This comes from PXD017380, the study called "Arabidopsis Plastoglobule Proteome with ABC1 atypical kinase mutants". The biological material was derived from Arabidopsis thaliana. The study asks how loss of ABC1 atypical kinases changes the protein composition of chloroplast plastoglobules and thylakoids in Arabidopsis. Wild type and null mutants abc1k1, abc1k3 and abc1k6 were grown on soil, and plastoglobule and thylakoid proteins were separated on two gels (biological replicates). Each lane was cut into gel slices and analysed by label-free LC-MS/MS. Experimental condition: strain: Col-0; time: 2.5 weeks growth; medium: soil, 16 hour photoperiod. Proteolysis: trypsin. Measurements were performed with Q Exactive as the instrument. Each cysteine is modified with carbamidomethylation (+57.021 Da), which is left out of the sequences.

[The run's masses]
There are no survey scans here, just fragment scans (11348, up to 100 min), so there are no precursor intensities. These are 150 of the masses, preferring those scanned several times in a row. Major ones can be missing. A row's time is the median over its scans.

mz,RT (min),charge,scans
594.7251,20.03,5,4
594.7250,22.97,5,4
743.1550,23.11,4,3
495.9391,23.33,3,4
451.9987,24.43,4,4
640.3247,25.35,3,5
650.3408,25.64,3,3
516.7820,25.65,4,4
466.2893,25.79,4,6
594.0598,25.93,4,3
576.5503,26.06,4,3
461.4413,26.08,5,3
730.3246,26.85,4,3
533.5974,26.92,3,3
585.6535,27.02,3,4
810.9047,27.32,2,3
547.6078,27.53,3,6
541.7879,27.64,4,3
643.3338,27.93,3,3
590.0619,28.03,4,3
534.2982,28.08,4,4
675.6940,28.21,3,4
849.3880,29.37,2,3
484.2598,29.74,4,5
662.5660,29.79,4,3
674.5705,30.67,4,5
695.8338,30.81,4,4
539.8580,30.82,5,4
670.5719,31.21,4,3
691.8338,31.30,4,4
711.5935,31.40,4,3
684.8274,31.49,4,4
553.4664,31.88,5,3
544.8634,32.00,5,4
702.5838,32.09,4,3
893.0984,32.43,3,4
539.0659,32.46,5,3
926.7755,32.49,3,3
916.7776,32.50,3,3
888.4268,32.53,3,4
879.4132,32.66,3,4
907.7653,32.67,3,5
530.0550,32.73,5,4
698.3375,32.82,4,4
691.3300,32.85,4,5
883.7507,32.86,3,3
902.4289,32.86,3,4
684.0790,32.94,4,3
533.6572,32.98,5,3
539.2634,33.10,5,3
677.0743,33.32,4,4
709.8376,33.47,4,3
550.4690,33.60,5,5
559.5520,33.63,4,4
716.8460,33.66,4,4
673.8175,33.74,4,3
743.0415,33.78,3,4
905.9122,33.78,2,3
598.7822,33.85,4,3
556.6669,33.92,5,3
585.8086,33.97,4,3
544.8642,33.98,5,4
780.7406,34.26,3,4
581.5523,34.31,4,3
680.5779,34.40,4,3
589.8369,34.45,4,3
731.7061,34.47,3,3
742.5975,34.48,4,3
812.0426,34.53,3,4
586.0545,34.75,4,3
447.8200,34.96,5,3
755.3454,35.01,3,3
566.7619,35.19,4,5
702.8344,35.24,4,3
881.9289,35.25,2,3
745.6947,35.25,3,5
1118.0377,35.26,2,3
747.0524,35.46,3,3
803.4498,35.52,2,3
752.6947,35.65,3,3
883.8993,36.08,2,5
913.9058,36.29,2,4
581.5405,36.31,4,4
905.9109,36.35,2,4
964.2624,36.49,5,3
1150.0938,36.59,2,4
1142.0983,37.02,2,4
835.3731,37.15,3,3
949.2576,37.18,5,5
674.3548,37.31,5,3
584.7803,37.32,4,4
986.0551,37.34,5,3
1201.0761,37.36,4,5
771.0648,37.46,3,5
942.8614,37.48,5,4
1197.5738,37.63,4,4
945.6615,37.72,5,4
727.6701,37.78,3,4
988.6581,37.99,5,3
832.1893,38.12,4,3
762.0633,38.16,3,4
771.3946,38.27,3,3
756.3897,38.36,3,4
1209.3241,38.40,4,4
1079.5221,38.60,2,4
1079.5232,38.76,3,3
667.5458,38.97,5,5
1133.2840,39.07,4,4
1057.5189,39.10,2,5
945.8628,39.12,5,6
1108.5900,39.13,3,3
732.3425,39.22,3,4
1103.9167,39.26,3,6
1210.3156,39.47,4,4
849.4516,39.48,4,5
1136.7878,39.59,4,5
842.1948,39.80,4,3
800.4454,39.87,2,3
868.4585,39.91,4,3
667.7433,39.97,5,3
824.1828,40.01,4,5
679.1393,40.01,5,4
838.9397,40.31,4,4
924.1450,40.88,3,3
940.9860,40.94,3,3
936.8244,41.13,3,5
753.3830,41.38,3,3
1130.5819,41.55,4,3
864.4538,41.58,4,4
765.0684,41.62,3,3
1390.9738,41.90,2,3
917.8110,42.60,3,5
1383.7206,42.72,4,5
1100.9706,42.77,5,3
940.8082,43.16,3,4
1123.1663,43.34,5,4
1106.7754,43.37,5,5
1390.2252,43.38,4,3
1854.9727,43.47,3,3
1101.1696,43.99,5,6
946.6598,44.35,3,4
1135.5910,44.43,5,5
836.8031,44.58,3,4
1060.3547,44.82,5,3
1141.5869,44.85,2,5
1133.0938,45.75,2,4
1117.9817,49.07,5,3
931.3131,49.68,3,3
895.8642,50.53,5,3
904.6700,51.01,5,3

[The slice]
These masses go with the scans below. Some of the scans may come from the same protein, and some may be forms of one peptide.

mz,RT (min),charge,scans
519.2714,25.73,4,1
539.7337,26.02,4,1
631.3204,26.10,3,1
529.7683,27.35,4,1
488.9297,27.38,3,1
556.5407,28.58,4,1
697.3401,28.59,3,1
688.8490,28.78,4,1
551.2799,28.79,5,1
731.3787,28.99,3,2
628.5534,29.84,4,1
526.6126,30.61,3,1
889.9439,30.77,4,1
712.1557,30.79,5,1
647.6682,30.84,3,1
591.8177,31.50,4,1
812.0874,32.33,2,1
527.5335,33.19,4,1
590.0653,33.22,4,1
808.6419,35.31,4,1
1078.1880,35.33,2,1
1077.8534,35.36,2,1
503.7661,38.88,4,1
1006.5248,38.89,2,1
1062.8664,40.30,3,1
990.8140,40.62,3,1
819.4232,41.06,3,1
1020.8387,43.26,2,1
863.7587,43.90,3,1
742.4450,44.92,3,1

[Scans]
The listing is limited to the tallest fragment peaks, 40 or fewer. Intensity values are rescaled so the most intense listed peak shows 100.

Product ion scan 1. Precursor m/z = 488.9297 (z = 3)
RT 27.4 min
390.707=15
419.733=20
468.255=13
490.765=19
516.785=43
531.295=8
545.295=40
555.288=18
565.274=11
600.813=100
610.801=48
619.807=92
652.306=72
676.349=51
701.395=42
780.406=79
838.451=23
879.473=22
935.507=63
Fragment matches: 390.71 = y(6)++, 490.77 = y(8)++, 555.29 = y(9)++, 565.27 = y(4), 610.80 = y(10)-H2O++, 619.81 = y(10)++, 652.31 = y(5), 676.35 = y(11)++, 780.41 = y(6), 879.47 = y(7)
Candidate: LIEETVKSENFR
Conf.: 99%
Protein: Phytyl ester synthase 2, chloroplastic (PES2, Q9LW26)

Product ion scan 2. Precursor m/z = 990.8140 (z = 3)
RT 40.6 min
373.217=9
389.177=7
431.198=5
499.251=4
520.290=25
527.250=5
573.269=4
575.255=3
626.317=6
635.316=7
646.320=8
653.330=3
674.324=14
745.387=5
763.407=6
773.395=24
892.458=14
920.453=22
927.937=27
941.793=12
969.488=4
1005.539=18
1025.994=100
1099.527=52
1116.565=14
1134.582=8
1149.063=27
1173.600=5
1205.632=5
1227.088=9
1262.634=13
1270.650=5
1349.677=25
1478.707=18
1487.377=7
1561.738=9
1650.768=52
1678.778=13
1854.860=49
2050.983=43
Fragment matches: 373.22 = y(3), 431.20 = b(4), 520.29 = y(4), 527.25 = PGESGV internal, 573.27 = PVGFGD internal, 575.26 = b(6), 635.32 = y(5), 646.32 = a(7), 674.32 = b(7), 745.39 = a(8), 763.41 = y(6), 773.40 = b(8), 892.46 = y(7), 920.45 = b(9), 927.94 = y(17)++, 941.79 = y(27)+++, 1005.54 = y(8), 1025.99 = y(19)++, 1099.53 = y(20)++, 1116.57 = b(11), 1134.58 = y(9), 1149.06 = y(21)++, 1173.60 = b(12), 1205.63 = y(10), 1262.63 = y(11), 1349.68 = y(12), 1478.71 = y(13), 1650.77 = y(15), 1854.86 = y(17), 2050.98 = y(19)
Candidate: FPGESGVVFPVGFGDESGAELEKDFPTR
Conf.: 99%
Protein: Low-temperature-induced 78 kDa protein (RD29A, Q06738)

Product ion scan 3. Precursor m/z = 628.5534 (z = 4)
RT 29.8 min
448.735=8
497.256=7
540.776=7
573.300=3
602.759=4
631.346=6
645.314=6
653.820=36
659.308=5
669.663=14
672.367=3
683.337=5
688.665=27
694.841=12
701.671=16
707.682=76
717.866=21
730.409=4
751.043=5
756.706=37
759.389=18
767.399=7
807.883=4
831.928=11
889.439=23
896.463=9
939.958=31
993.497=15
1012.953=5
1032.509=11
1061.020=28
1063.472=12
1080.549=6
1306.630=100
Fragment matches: 448.74 = y(8)++, 497.26 = y(9)++, 540.78 = y(10)++, 573.30 = y(5), 645.31 = y(12)-NH3++, 653.82 = y(12)++, 669.66 = y(19)+++, 672.37 = y(6), 688.67 = y(20)+++, 707.68 = y(21)+++, 717.87 = y(13)++, 756.71 = y(22)+++, 759.39 = y(7), 767.40 = y(14)++, 831.93 = y(15)++, 889.44 = y(16)++, 896.46 = y(8), 939.96 = y(17)++, 993.50 = y(9), 1032.51 = y(20)++, 1061.02 = y(21)++, 1080.55 = y(10), 1306.63 = y(12)
Candidate: GWFGGGATDEVKPESPHSVEEAPK
Conf.: 99%
Protein: Low-temperature-induced 78 kDa protein (RD29A, Q06738)

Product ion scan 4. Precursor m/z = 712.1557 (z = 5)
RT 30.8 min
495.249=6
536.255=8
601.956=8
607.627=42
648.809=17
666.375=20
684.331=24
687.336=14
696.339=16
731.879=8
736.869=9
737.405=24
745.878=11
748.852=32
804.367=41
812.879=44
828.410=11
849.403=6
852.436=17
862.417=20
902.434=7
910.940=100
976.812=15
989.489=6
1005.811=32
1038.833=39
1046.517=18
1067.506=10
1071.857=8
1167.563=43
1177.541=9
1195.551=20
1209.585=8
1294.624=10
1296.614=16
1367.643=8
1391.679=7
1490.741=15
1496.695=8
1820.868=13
Fragment matches: 495.25 = y(9)++, 607.63 = y(17)+++, 648.81 = y(12)++, 666.38 = y(6), 684.33 = y(13)++, 737.41 = y(7), 748.85 = y(14)++, 804.37 = y(15)-NH3++, 812.88 = y(15)++, 852.44 = y(8), 862.42 = y(16)++, 902.43 = b(25)+++, 910.94 = y(17)++, 976.81 = y(27)+++, 989.49 = y(9), 1005.81 = y(28)+++, 1038.83 = y(29)+++, 1046.52 = y(10), 1071.86 = y(30)+++, 1167.56 = y(22)++, 1209.59 = y(11), 1296.61 = y(12), 1367.64 = y(13), 1496.70 = y(14), 1820.87 = y(17)
Candidate: VFPVVSSDYTKPTESVPVQEASYGHDAPAHSVR
Conf.: 99%
Protein: Low-temperature-induced 78 kDa protein (RD29A, Q06738)

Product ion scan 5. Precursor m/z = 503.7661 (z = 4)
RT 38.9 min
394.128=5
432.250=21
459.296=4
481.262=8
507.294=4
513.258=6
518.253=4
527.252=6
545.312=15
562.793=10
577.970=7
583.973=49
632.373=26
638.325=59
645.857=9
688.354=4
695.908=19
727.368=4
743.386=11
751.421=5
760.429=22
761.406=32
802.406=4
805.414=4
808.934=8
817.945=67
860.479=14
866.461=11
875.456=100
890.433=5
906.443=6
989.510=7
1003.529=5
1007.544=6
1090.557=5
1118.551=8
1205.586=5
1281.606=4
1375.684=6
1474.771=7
Fragment matches: 394.13 = YDD internal, 432.25 = y(4), 507.29 = y(13)+++, 583.97 = y(15)+++, 638.33 = y(16)+++, 695.91 = y(12)++, 743.39 = y(7)-H2O, 751.42 = y(13)-H2O++, 760.43 = y(13)++, 761.41 = y(7), 808.93 = y(14)-H2O++, 817.95 = y(14)++, 860.48 = y(8), 866.46 = y(15)-H2O++, 875.46 = y(15)++, 1007.54 = y(9)
Candidate: VYDDEVRKFVESLGVEK
Conf.: 99%
Protein: Ribulose bisphosphate carboxylase/oxygenase activase, chloroplastic (RCA, P10896)

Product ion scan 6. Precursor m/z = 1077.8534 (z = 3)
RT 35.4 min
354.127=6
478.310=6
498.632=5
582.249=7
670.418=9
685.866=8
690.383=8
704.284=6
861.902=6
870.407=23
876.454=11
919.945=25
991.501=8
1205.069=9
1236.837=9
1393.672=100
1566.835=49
Fragment matches: 478.31 = y(4), 582.25 = b(5), 690.38 = y(6), 861.90 = b(15)-NH3++, 870.41 = b(15)++, 876.45 = y(8), 919.95 = b(16)++, 1205.07 = y(22)++, 1393.67 = y(13)
Candidate: SHELDLKNESDIDKDVPTGFDGEPDFLAK
Conf.: 90%
Protein: Low-temperature-induced 78 kDa protein (RD29A, Q06738)

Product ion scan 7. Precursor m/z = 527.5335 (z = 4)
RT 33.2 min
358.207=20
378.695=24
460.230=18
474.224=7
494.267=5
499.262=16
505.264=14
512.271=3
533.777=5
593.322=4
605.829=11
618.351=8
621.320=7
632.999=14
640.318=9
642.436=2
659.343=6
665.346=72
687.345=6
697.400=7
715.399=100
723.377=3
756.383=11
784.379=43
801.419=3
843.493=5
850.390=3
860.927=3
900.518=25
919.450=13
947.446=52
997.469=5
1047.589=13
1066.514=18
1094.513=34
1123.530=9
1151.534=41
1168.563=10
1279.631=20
Fragment matches: 358.21 = y(7)++, 499.26 = y(17)++++, 505.26 = y(5), 512.27 = PIETA internal, 605.83 = y(11)++, 618.35 = y(6), 621.32 = PGRFY internal, 633.00 = y(16)+++, 665.35 = y(17)+++, 697.40 = y(7)-H2O, 715.40 = y(7), 784.38 = PGRFYY internal, 843.49 = y(8), 900.52 = y(9), 1047.59 = y(10)
Candidate: IPGRFYYYFGKPIETAGK
Conf.: 99%
Protein: Phytyl ester synthase 2, chloroplastic (PES2, Q9LW26)

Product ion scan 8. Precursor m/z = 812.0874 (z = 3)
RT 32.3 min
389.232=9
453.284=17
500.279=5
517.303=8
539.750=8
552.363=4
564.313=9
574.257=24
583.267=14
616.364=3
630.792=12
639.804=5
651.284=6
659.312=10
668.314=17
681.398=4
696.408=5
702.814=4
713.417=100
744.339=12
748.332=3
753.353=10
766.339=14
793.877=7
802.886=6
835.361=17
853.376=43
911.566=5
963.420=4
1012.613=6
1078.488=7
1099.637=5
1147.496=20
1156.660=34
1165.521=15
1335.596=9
Fragment matches: 453.28 = PVQK internal, 500.28 = y(4)-NH3, 517.30 = y(4), 539.75 = b(10)++, 574.26 = b(11)-H2O++, 583.27 = b(11)++, 616.36 = y(5), 630.79 = b(12)-H2O++, 639.80 = b(12)++, 659.31 = b(13)-H2O++, 668.31 = b(13)++, 696.41 = y(6)-NH3, 702.81 = b(14)-H2O++, 713.42 = y(6), 748.33 = b(7)-H2O, 753.35 = b(15)-H2O++, 766.34 = b(7), 802.89 = b(16)-H2O++, 835.36 = b(8)-H2O, 853.38 = b(8), 911.57 = y(8), 1012.61 = y(9), 1078.49 = b(10), 1099.64 = y(10), 1147.50 = b(11)-H2O, 1156.66 = y(11), 1165.52 = b(11), 1335.60 = b(13)
Candidate: SPHSVEESPQSLGSTVVPVQKEL
Conf.: 99%
Protein: Low-temperature-induced 78 kDa protein (RD29A, Q06738)

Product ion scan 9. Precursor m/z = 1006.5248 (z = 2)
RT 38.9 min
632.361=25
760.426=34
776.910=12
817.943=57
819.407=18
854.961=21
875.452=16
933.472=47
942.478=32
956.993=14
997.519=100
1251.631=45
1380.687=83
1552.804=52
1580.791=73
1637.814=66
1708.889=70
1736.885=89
The same neutral mass as scan 5, in a different charge state and at about the same time. Shared peaks include that scan's y(13)++, y(14)++ and y(15)++.
Fragment matches: 632.36 = y(6), 760.43 = y(13)++, 817.94 = y(14)++, 819.41 = b(14)++, 875.45 = y(15)++, 933.47 = b(16)++, 956.99 = y(16)++, 997.52 = parent-H2O++, 1251.63 = b(10), 1380.69 = b(11), 1552.80 = a(13), 1580.79 = b(13), 1637.81 = b(14), 1708.89 = a(15), 1736.89 = b(15)
Candidate: VYDDEVRKFVESLGVEK
Conf.: 99%
Protein: Ribulose bisphosphate carboxylase/oxygenase activase, chloroplastic (RCA, P10896)

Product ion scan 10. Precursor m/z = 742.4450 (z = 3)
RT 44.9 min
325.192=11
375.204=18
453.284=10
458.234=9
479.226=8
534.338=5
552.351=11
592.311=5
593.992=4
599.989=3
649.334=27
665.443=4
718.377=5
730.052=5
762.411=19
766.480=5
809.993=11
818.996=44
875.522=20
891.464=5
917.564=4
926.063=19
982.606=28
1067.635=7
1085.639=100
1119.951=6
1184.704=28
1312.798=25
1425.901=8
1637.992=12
Fragment matches: 375.20 = b(3), 453.28 = PNIK internal, 479.23 = y(4), 552.35 = PNIKV internal, 592.31 = y(5), 649.33 = y(6), 762.41 = y(7), 819.00 = y(15)++, 926.06 = y(17)++, 982.61 = y(18)++, 1085.64 = y(10), 1184.70 = y(11), 1312.80 = y(12), 1425.90 = y(13)
Candidate: NFLTLPNIKVPLILGIW(diox)GGK
Conf.: 85%
Also possible: another sequence or form (prob. 15%)
Protein: Ribulose bisphosphate carboxylase/oxygenase activase, chloroplastic (RCA, P10896)

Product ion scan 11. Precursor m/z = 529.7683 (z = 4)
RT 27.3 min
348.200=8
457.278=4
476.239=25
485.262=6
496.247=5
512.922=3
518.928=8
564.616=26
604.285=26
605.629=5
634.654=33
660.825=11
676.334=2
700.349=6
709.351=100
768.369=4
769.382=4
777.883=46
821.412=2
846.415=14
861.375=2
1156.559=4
Fragment matches: 485.26 = PIHH internal, 496.25 = y(8)++, 518.93 = y(13)+++, 564.62 = y(14)+++, 604.29 = y(10)++, 634.65 = y(16)+++, 660.83 = y(11)++, 676.33 = y(5), 700.35 = y(12)-H2O++, 709.35 = y(12)++, 769.38 = y(13)-NH3++, 777.88 = y(13)++, 846.42 = y(14)++, 861.38 = y(7)-NH3
Candidate: DVPIHHPLSELSDREESR
Conf.: 90%
Protein: Low-temperature-induced 78 kDa protein (RD29A, Q06738)

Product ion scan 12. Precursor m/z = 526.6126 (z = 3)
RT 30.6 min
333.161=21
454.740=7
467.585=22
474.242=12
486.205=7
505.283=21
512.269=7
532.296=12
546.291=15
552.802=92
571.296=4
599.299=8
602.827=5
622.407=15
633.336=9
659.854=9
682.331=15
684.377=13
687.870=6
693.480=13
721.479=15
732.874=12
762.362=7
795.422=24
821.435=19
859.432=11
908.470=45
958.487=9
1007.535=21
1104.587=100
Fragment matches: 454.74 = y(7)++, 474.24 = b(5), 505.28 = parent-CH4SO+++, 512.27 = HFNI internal, 552.80 = y(9)++, 571.30 = b(6), 682.33 = PVSHFN internal, 684.38 = y(5), 732.87 = y(13)++, 821.44 = y(6), 908.47 = y(7), 1007.54 = y(8), 1104.59 = y(9)
Candidate: IM(ox)GGVPVSHFNIYK
Conf.: 90%
Protein: Phytyl ester synthase 2, chloroplastic (PES2, Q9LW26)

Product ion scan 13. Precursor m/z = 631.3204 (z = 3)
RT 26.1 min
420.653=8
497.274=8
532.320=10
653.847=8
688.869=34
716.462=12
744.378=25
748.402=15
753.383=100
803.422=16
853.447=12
Fragment matches: 532.32 = y(4), 688.87 = y(12)++, 744.38 = y(13)-H2O++, 748.40 = y(6), 753.38 = y(13)++, 853.45 = y(15)++
Candidate: DATVEAGDEKKESPIFR
Conf.: 90%
Protein: Probable galactinol--sucrose galactosyltransferase 6 (RFS6, Q8RX87)

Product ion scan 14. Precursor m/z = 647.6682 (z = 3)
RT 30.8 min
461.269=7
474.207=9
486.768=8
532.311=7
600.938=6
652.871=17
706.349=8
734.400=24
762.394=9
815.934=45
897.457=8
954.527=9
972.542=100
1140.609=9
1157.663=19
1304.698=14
Fragment matches: 461.27 = y(4), 474.21 = b(3), 486.77 = y(9)++, 532.31 = y(5), 652.87 = y(12)++, 734.40 = y(13)++, 762.39 = y(7), 815.93 = y(14)++, 897.46 = y(15)++, 954.53 = y(9)-H2O, 972.54 = y(9), 1140.61 = y(11)-NH3, 1157.66 = y(11), 1304.70 = y(12)
Candidate: FYYYFGKPIETAGKEK
Conf.: 99%
Protein: Phytyl ester synthase 2, chloroplastic (PES2, Q9LW26)

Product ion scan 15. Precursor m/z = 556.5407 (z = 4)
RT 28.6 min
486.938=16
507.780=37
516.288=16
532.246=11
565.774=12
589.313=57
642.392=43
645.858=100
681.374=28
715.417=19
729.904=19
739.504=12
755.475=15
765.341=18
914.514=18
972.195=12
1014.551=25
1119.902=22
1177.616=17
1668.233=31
Fragment matches: 486.94 = y(14)+++, 507.78 = y(10)++, 532.25 = b(4)-H2O, 589.31 = y(11)++, 645.86 = y(12)++, 681.37 = y(13)++, 715.42 = y(7), 729.90 = y(14)++, 765.34 = b(6), 1014.55 = y(10), 1177.62 = y(11)
Candidate: EKYETNPALYGELAKGQSPK
Conf.: 90%
Protein: Beta carbonic anhydrase 1, chloroplastic (BCA1, P27140) (or a close relative)

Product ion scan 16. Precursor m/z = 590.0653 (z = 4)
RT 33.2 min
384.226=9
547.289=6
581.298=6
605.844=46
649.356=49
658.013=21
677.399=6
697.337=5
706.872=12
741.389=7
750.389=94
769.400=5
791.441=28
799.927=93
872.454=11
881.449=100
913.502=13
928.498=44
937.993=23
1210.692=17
Fragment matches: 605.84 = y(10)++, 649.36 = y(11)++, 658.01 = y(17)+++, 677.40 = y(5), 706.87 = y(12)++, 741.39 = b(8)-H2O, 750.39 = y(13)++, 791.44 = y(6), 799.93 = y(14)++, 872.45 = y(15)-H2O++, 881.45 = y(15)++, 928.50 = y(7), 937.99 = y(16)++, 1210.69 = y(10)
Candidate: AISGGPLYVSDSPGKHNFELLR
Conf.: 99%
Protein: Probable galactinol--sucrose galactosyltransferase 6 (RFS6, Q8RX87)

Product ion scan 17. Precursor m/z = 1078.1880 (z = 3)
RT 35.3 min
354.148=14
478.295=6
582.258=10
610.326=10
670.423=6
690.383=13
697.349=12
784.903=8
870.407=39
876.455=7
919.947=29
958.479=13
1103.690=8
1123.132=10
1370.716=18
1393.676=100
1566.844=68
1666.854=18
Fragment matches: 354.15 = b(3), 478.30 = y(4), 582.26 = b(5), 690.38 = y(6), 697.35 = y(13)++, 870.41 = b(15)++, 876.46 = y(8), 919.95 = b(16)++, 1393.68 = y(13)
Candidate: SHELDLKNESDIDKDVPTGFDGEPDFLAK with an M+1 precursor
Conf.: 60%
Also possible: another sequence or form (prob. 40%)
Protein: Low-temperature-induced 78 kDa protein (RD29A, Q06738), if the peptide is right

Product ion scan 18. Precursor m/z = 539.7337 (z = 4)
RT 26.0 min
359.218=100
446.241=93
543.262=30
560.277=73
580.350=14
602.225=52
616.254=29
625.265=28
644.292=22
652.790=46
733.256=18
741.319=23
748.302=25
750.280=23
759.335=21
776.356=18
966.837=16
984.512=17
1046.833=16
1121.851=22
Fragment matches: 446.24 = y(4), 543.26 = y(5)-NH3, 560.28 = y(5), 602.23 = b(5), 616.25 = b(11)-H2O++, 625.27 = b(11)++, 644.29 = y(6)-NH3, 733.26 = b(6), 748.30 = b(13)++, 759.34 = y(7)-NH3, 776.36 = y(7)
Candidate: SHDFDMKTETGMDTNSPSR
Conf.: 90%
Protein: Low-temperature-induced 78 kDa protein (RD29A, Q06738)

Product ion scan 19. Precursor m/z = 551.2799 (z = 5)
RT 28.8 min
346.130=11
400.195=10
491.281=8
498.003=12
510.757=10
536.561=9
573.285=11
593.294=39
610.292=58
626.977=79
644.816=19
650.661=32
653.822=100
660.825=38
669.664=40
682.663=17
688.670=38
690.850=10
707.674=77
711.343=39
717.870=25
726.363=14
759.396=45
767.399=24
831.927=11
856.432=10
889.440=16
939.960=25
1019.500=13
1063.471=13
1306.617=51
Against scan 3, the neutral mass is about 241.18 Da heavier. The peaks in common include scan 3's y(13)++, y(14)++, y(15)++, y(16)++, y(17)++, y(19)+++, y(20)+++ and y(21)+++.
Fragment matches: 573.29 = y(5), 593.29 = y(16)+++, 610.29 = b(12)++, 626.98 = y(17)+++, 644.82 = y(12)-H2O++, 650.66 = y(18)+++, 653.82 = y(12)++, 669.66 = y(19)+++, 688.67 = y(20)+++, 707.67 = y(21)+++, 717.87 = y(13)++, 759.40 = y(7), 767.40 = y(14)++, 831.93 = y(15)++, 889.44 = y(16)++, 939.96 = y(17)++, 1306.62 = y(12)
Candidate: IKGWFGGGATDEVKPESPHSVEEAPK
Conf.: 90%
Protein: Low-temperature-induced 78 kDa protein (RD29A, Q06738)

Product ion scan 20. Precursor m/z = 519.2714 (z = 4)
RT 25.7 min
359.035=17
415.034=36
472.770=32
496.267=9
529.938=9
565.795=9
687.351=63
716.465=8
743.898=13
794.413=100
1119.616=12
Fragment matches: 472.77 = y(7)++, 496.27 = y(12)+++, 529.94 = y(13)+++, 565.80 = y(9)++, 687.35 = y(11)++, 743.90 = y(12)++, 794.41 = y(13)++
Candidate: TSNAITLNEADKREENLR
Conf.: 90%
Protein: Protein CROWDED NUCLEI 3 (CRWN3, Q9CA42)

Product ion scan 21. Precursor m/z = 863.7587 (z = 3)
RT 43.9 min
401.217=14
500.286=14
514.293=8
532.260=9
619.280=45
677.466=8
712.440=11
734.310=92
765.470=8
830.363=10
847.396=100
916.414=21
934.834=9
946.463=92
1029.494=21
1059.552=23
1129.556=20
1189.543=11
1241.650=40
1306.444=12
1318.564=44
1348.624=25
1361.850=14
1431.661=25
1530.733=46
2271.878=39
Fragment matches: 500.29 = PFGVV internal, 532.26 = y(4), 619.28 = y(5), 712.44 = b(7), 734.31 = y(6), 830.36 = y(7)-NH3, 847.40 = y(7), 946.46 = y(8), 1029.49 = y(18)-H2O++, 1059.55 = y(9), 1241.65 = b(12), 1348.62 = y(11), 1530.73 = b(14)
Candidate: IVPFGVVGEDDICEIVLDSNDQR
Conf.: 90%
Protein: Phytyl ester synthase 2, chloroplastic (PES2, Q9LW26)

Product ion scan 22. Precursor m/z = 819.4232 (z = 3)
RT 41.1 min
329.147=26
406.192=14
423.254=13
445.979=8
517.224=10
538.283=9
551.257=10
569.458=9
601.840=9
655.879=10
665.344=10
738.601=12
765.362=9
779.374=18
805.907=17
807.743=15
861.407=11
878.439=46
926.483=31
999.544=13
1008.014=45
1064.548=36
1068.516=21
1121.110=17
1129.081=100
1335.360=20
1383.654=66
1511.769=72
Fragment matches: 329.15 = b(3), 423.25 = y(3), 538.28 = y(4), 805.91 = y(13)++, 861.41 = y(14)-NH3++, 926.48 = y(15)++, 1008.01 = y(16)++, 1064.55 = y(17)++, 1068.52 = y(8), 1129.08 = y(18)++, 1383.65 = y(11), 1511.77 = y(12)
Candidate: AQELYLQVKSEVEQCIDYLK
Conf.: 99%
Protein: Phytyl ester synthase 2, chloroplastic (PES2, Q9LW26)

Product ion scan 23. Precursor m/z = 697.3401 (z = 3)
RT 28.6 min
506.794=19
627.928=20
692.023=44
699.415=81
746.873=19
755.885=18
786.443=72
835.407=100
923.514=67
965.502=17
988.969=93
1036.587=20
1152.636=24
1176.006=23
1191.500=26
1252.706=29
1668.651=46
Fragment matches: 699.42 = y(6), 746.87 = y(13)-NH3++, 786.44 = y(7), 835.41 = y(14)++, 923.51 = y(8), 988.97 = y(17)++, 1036.59 = y(9)
Candidate: ISGYCEQTDIHSPQVTVR
Conf.: 90%
Protein: ABC transporter G family member 35 (ABCG35, Q7PC86) (or a close relative)

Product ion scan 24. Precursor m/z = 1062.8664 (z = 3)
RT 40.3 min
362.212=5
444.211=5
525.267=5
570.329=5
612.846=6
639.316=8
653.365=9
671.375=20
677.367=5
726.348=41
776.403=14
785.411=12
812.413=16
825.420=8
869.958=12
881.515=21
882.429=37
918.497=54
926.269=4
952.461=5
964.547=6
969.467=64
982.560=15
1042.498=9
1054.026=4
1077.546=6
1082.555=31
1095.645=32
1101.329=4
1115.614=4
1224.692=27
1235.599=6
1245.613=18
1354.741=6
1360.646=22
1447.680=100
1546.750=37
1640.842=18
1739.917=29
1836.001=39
Fragment matches: 362.21 = y(3), 444.21 = NVET internal, 525.27 = y(4), 570.33 = b(5), 612.85 = b(11)++, 639.32 = y(5), 653.37 = b(6)-H2O, 671.38 = b(6), 677.37 = b(12)++, 726.35 = y(6), 776.40 = b(14)-H2O++, 785.41 = b(14)++, 812.41 = b(15)-NH3++, 825.42 = y(7), 881.52 = b(8), 882.43 = y(8), 964.55 = b(9)-H2O, 969.47 = y(9), 982.56 = b(9), 1082.56 = y(10), 1095.65 = b(10), 1224.69 = b(11), 1245.61 = y(11), 1360.65 = y(12), 1447.68 = y(13), 1546.75 = y(14), 1640.84 = b(15), 1739.92 = b(16)
Candidate: KVNVETPITLEEESAVSDYLSGVSNYQSK
Conf.: 99%
Protein: Low-temperature-induced 78 kDa protein (RD29A, Q06738)

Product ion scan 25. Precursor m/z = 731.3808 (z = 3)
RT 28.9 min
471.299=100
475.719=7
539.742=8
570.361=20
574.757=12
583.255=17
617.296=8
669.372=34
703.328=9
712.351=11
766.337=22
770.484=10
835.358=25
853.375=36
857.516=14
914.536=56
Compared with scan 8, this peptide measures about 242.12 Da lighter. Recurring here: scan 8's b(7), b(8), b(10)++ and b(11)++. Moved by the same mass: scan 8's y(6) to 471.30 (y(4) here), y(9) to 770.48 (y(7) here), y(10) to 857.52 (y(8) here), y(11) to 914.54 (y(9) here).
Fragment matches: 471.30 = y(4), 475.72 = b(9)++, 539.74 = b(10)++, 570.36 = y(5), 574.76 = b(11)-NH3++, 583.26 = b(11)++, 703.33 = b(14)-NH3++, 766.34 = b(7), 770.48 = y(7), 835.36 = b(8)-H2O, 853.38 = b(8), 857.52 = y(8), 914.54 = y(9)
Candidate: SPHSVEESPQSLGSTVVPVQK
Conf.: 99%
Protein: Low-temperature-induced 78 kDa protein (RD29A, Q06738)

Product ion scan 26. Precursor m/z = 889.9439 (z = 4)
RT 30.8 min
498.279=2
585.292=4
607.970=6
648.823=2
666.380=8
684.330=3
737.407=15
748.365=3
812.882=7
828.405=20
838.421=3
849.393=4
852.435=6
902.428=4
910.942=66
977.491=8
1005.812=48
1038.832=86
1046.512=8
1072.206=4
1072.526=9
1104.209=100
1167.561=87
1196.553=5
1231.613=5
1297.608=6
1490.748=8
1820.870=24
Same neutral mass as scan 4, in a different charge state and at about the same time. Recurring here: scan 4's y(10), y(13)++, y(15)++, y(17), y(17)++, y(22)++, y(28)+++ and y(29)+++.
Fragment matches: 498.28 = y(4), 585.29 = PVVSSD internal, 684.33 = y(13)++, 737.41 = y(7), 812.88 = y(15)++, 828.41 = y(31)++++, 852.44 = y(8), 910.94 = y(17)++, 1005.81 = y(28)+++, 1038.83 = y(29)+++, 1046.51 = y(10), 1104.21 = y(31)+++, 1167.56 = y(22)++, 1231.61 = y(23)++, 1820.87 = y(17)
Candidate: VFPVVSSDYTKPTESVPVQEASYGHDAPAHSVR
Conf.: 90%
Protein: Low-temperature-induced 78 kDa protein (RD29A, Q06738)

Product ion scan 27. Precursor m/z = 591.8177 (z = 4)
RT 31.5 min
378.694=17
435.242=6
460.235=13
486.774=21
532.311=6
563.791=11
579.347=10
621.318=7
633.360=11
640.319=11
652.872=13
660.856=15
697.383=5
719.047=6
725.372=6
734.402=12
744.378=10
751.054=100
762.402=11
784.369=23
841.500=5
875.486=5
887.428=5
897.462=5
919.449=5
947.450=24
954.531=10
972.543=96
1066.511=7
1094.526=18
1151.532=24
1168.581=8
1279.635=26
Compared with scan 7, the neutral mass is about 257.14 Da heavier. Moved by the same mass, divided by the ion's charge: scan 7's y(5) to 762.40 (y(7) here), y(6) to 875.49 (y(8) here), y(7) to 972.54 (y(9) here), y(7)++ to 486.77 (y(9)++ here), y(17)+++ to 751.05 (y(19)+++ here).
Fragment matches: 486.77 = y(9)++, 532.31 = y(5), 621.32 = PGRFY internal, 633.36 = y(6), 652.87 = y(12)++, 734.40 = b(6), 751.05 = y(19)+++, 762.40 = y(7), 875.49 = y(8), 897.46 = b(7), 954.53 = y(9)-H2O, 972.54 = y(9)
Candidate: IPGRFYYYFGKPIETAGKEK
Conf.: 90%
Protein: Phytyl ester synthase 2, chloroplastic (PES2, Q9LW26)

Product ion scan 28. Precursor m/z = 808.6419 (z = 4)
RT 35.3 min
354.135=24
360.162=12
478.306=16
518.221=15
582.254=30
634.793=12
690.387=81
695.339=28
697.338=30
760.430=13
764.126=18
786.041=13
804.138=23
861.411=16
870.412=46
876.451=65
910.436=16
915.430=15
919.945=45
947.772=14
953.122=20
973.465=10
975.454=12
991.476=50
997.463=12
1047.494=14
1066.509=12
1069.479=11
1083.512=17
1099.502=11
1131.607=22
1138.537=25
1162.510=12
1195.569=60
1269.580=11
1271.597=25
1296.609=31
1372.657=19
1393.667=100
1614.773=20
Same neutral mass as scan 6, at another charge and at about the same time. Shared peaks include scan 6's b(5), b(15)++, b(16)++, y(4), y(6), y(8) and y(13).
Fragment matches: 354.14 = b(3), 478.31 = y(4), 582.25 = b(5), 634.79 = b(11)++, 690.39 = y(6), 695.34 = b(6), 697.34 = y(13)++, 786.04 = b(21)+++, 804.14 = parent-H2O++++, 861.41 = b(15)-H2O++, 870.41 = b(15)++, 876.45 = y(8), 919.95 = b(16)++, 973.47 = y(9)-H2O, 991.48 = y(9), 1047.49 = b(19)++, 1066.51 = b(9), 1083.51 = y(20)++, 1138.54 = y(10), 1195.57 = y(11), 1271.60 = b(23)++, 1296.61 = y(12), 1393.67 = y(13)
Candidate: SHELDLKNESDIDKDVPTGFDGEPDFLAK
Conf.: 99%
Protein: Low-temperature-induced 78 kDa protein (RD29A, Q06738)

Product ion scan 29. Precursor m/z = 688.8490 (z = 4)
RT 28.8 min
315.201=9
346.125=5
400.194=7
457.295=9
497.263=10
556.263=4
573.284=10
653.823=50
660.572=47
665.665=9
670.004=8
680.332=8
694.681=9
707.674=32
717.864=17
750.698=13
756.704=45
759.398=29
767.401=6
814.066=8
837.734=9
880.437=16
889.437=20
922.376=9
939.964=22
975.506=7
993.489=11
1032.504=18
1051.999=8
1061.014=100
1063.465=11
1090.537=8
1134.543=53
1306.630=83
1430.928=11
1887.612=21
Same neutral mass as scan 19, in a different charge state and at about the same time. The peaks in common include that scan's y(7), y(12), y(12)++, y(13)++, y(14)++, y(16)++, y(17)++ and y(21)+++.
Fragment matches: 315.20 = y(3), 346.13 = TDE internal, 497.26 = y(9)++, 556.26 = y(5)-NH3, 573.28 = y(5), 653.82 = y(12)++, 660.57 = y(25)++++, 707.67 = y(21)+++, 717.86 = y(13)++, 756.70 = y(22)+++, 759.40 = y(7), 767.40 = y(14)++, 837.73 = y(24)+++, 880.44 = b(17)++, 889.44 = y(16)++, 939.96 = y(17)++, 975.51 = b(10), 993.49 = y(9), 1032.50 = y(20)++, 1052.00 = y(21)-H2O++, 1061.01 = y(21)++, 1090.54 = b(11), 1134.54 = y(22)++, 1306.63 = y(12)
Candidate: IKGWFGGGATDEVKPESPHSVEEAPK
Conf.: 99%
Protein: Low-temperature-induced 78 kDa protein (RD29A, Q06738)

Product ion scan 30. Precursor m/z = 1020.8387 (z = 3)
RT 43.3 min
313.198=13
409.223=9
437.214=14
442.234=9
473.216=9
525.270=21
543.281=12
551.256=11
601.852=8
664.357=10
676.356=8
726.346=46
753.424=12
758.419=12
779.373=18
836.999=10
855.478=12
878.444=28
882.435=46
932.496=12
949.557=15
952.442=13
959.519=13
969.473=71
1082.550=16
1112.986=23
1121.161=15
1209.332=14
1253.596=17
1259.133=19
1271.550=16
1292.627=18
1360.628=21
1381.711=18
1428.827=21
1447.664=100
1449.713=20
Fragment matches: 442.23 = b(4), 525.27 = y(4), 543.28 = b(5), 726.35 = y(6), 753.42 = b(7), 882.44 = y(8), 949.56 = b(9)-H2O, 952.44 = y(9)-NH3, 969.47 = y(9), 1082.55 = y(10), 1360.63 = y(12), 1447.66 = y(13)
Candidate: VNVETPITLEEESAVSDYLSGVSNYQSK with an M+2 precursor
Conf.: 90%
Protein: Low-temperature-induced 78 kDa protein (RD29A, Q06738)

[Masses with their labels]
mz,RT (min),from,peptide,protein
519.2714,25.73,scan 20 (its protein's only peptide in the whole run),TSNAITLNEADKREENLR,CRWN3 (rests on one peptide)
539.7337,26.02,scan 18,SHDFDMKTETGMDTNSPSR,RD29A
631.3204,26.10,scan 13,DATVEAGDEKKESPIFR,RFS6
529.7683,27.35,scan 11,DVPIHHPLSELSDREESR,RD29A
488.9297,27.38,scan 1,LIEETVKSENFR,PES2
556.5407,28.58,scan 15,EKYETNPALYGELAKGQSPK,BCA1 (or a close relative)
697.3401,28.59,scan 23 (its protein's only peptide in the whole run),ISGYCEQTDIHSPQVTVR,ABCG35 (or a close relative) (rests on one peptide)
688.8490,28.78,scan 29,IKGWFGGGATDEVKPESPHSVEEAPK,RD29A
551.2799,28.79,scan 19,IKGWFGGGATDEVKPESPHSVEEAPK,RD29A
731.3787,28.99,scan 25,SPHSVEESPQSLGSTVVPVQK,RD29A
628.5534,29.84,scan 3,GWFGGGATDEVKPESPHSVEEAPK,RD29A
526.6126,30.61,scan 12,IM(ox)GGVPVSHFNIYK,PES2
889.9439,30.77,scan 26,VFPVVSSDYTKPTESVPVQEASYGHDAPAHSVR,RD29A
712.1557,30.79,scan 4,VFPVVSSDYTKPTESVPVQEASYGHDAPAHSVR,RD29A
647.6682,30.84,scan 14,FYYYFGKPIETAGKEK,PES2
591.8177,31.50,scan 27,IPGRFYYYFGKPIETAGKEK,PES2
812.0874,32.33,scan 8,SPHSVEESPQSLGSTVVPVQKEL,RD29A
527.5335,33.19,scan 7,IPGRFYYYFGKPIETAGK,PES2
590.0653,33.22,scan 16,AISGGPLYVSDSPGKHNFELLR,RFS6
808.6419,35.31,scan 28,SHELDLKNESDIDKDVPTGFDGEPDFLAK,RD29A
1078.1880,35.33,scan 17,SHELDLKNESDIDKDVPTGFDGEPDFLAK with an M+1 precursor (uncertain),"RD29A, if the peptide is right"
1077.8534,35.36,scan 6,SHELDLKNESDIDKDVPTGFDGEPDFLAK,RD29A
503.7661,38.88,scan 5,VYDDEVRKFVESLGVEK,RCA
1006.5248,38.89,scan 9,VYDDEVRKFVESLGVEK,RCA
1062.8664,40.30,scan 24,KVNVETPITLEEESAVSDYLSGVSNYQSK,RD29A
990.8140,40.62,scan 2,FPGESGVVFPVGFGDESGAELEKDFPTR,RD29A
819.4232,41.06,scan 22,AQELYLQVKSEVEQCIDYLK,PES2
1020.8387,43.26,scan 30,VNVETPITLEEESAVSDYLSGVSNYQSK with an M+2 precursor,RD29A
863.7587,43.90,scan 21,IVPFGVVGEDDICEIVLDSNDQR,PES2
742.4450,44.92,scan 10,NFLTLPNIKVPLILGIW(diox)GGK,RCA

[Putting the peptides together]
- Scans 1, 7, 12, 14, 21, 22 and 27: 7 peptides of Phytyl ester synthase 2, chloroplastic (PES2, Q9LW26). These scans cover residues 168-179, 500-513, 560-582, 623-642 and 650-669 of its 701 residues.
- Scans 2, 3, 4, 6, 8, 11, 18, 19, 24, 25, 26, 28, 29 and 30: 11 peptides of Low-temperature-induced 78 kDa protein (RD29A, Q06738). These scans cover residues 101-133, 145-162, 200-228, 294-340, 403-431, 646-671 and 688-710 of its 710 residues. Scan 17 may belong here too.
- Scans 5, 9 and 10: 2 peptides of Ribulose bisphosphate carboxylase/oxygenase activase, chloroplastic (RCA, P10896). These scans cover residues 148-167 and 352-368 of its 474 residues.
- Scans 13 and 16: 2 peptides of Probable galactinol--sucrose galactosyltransferase 6 (RFS6, Q8RX87). These scans cover residues 252-268 and 496-517 of its 749 residues.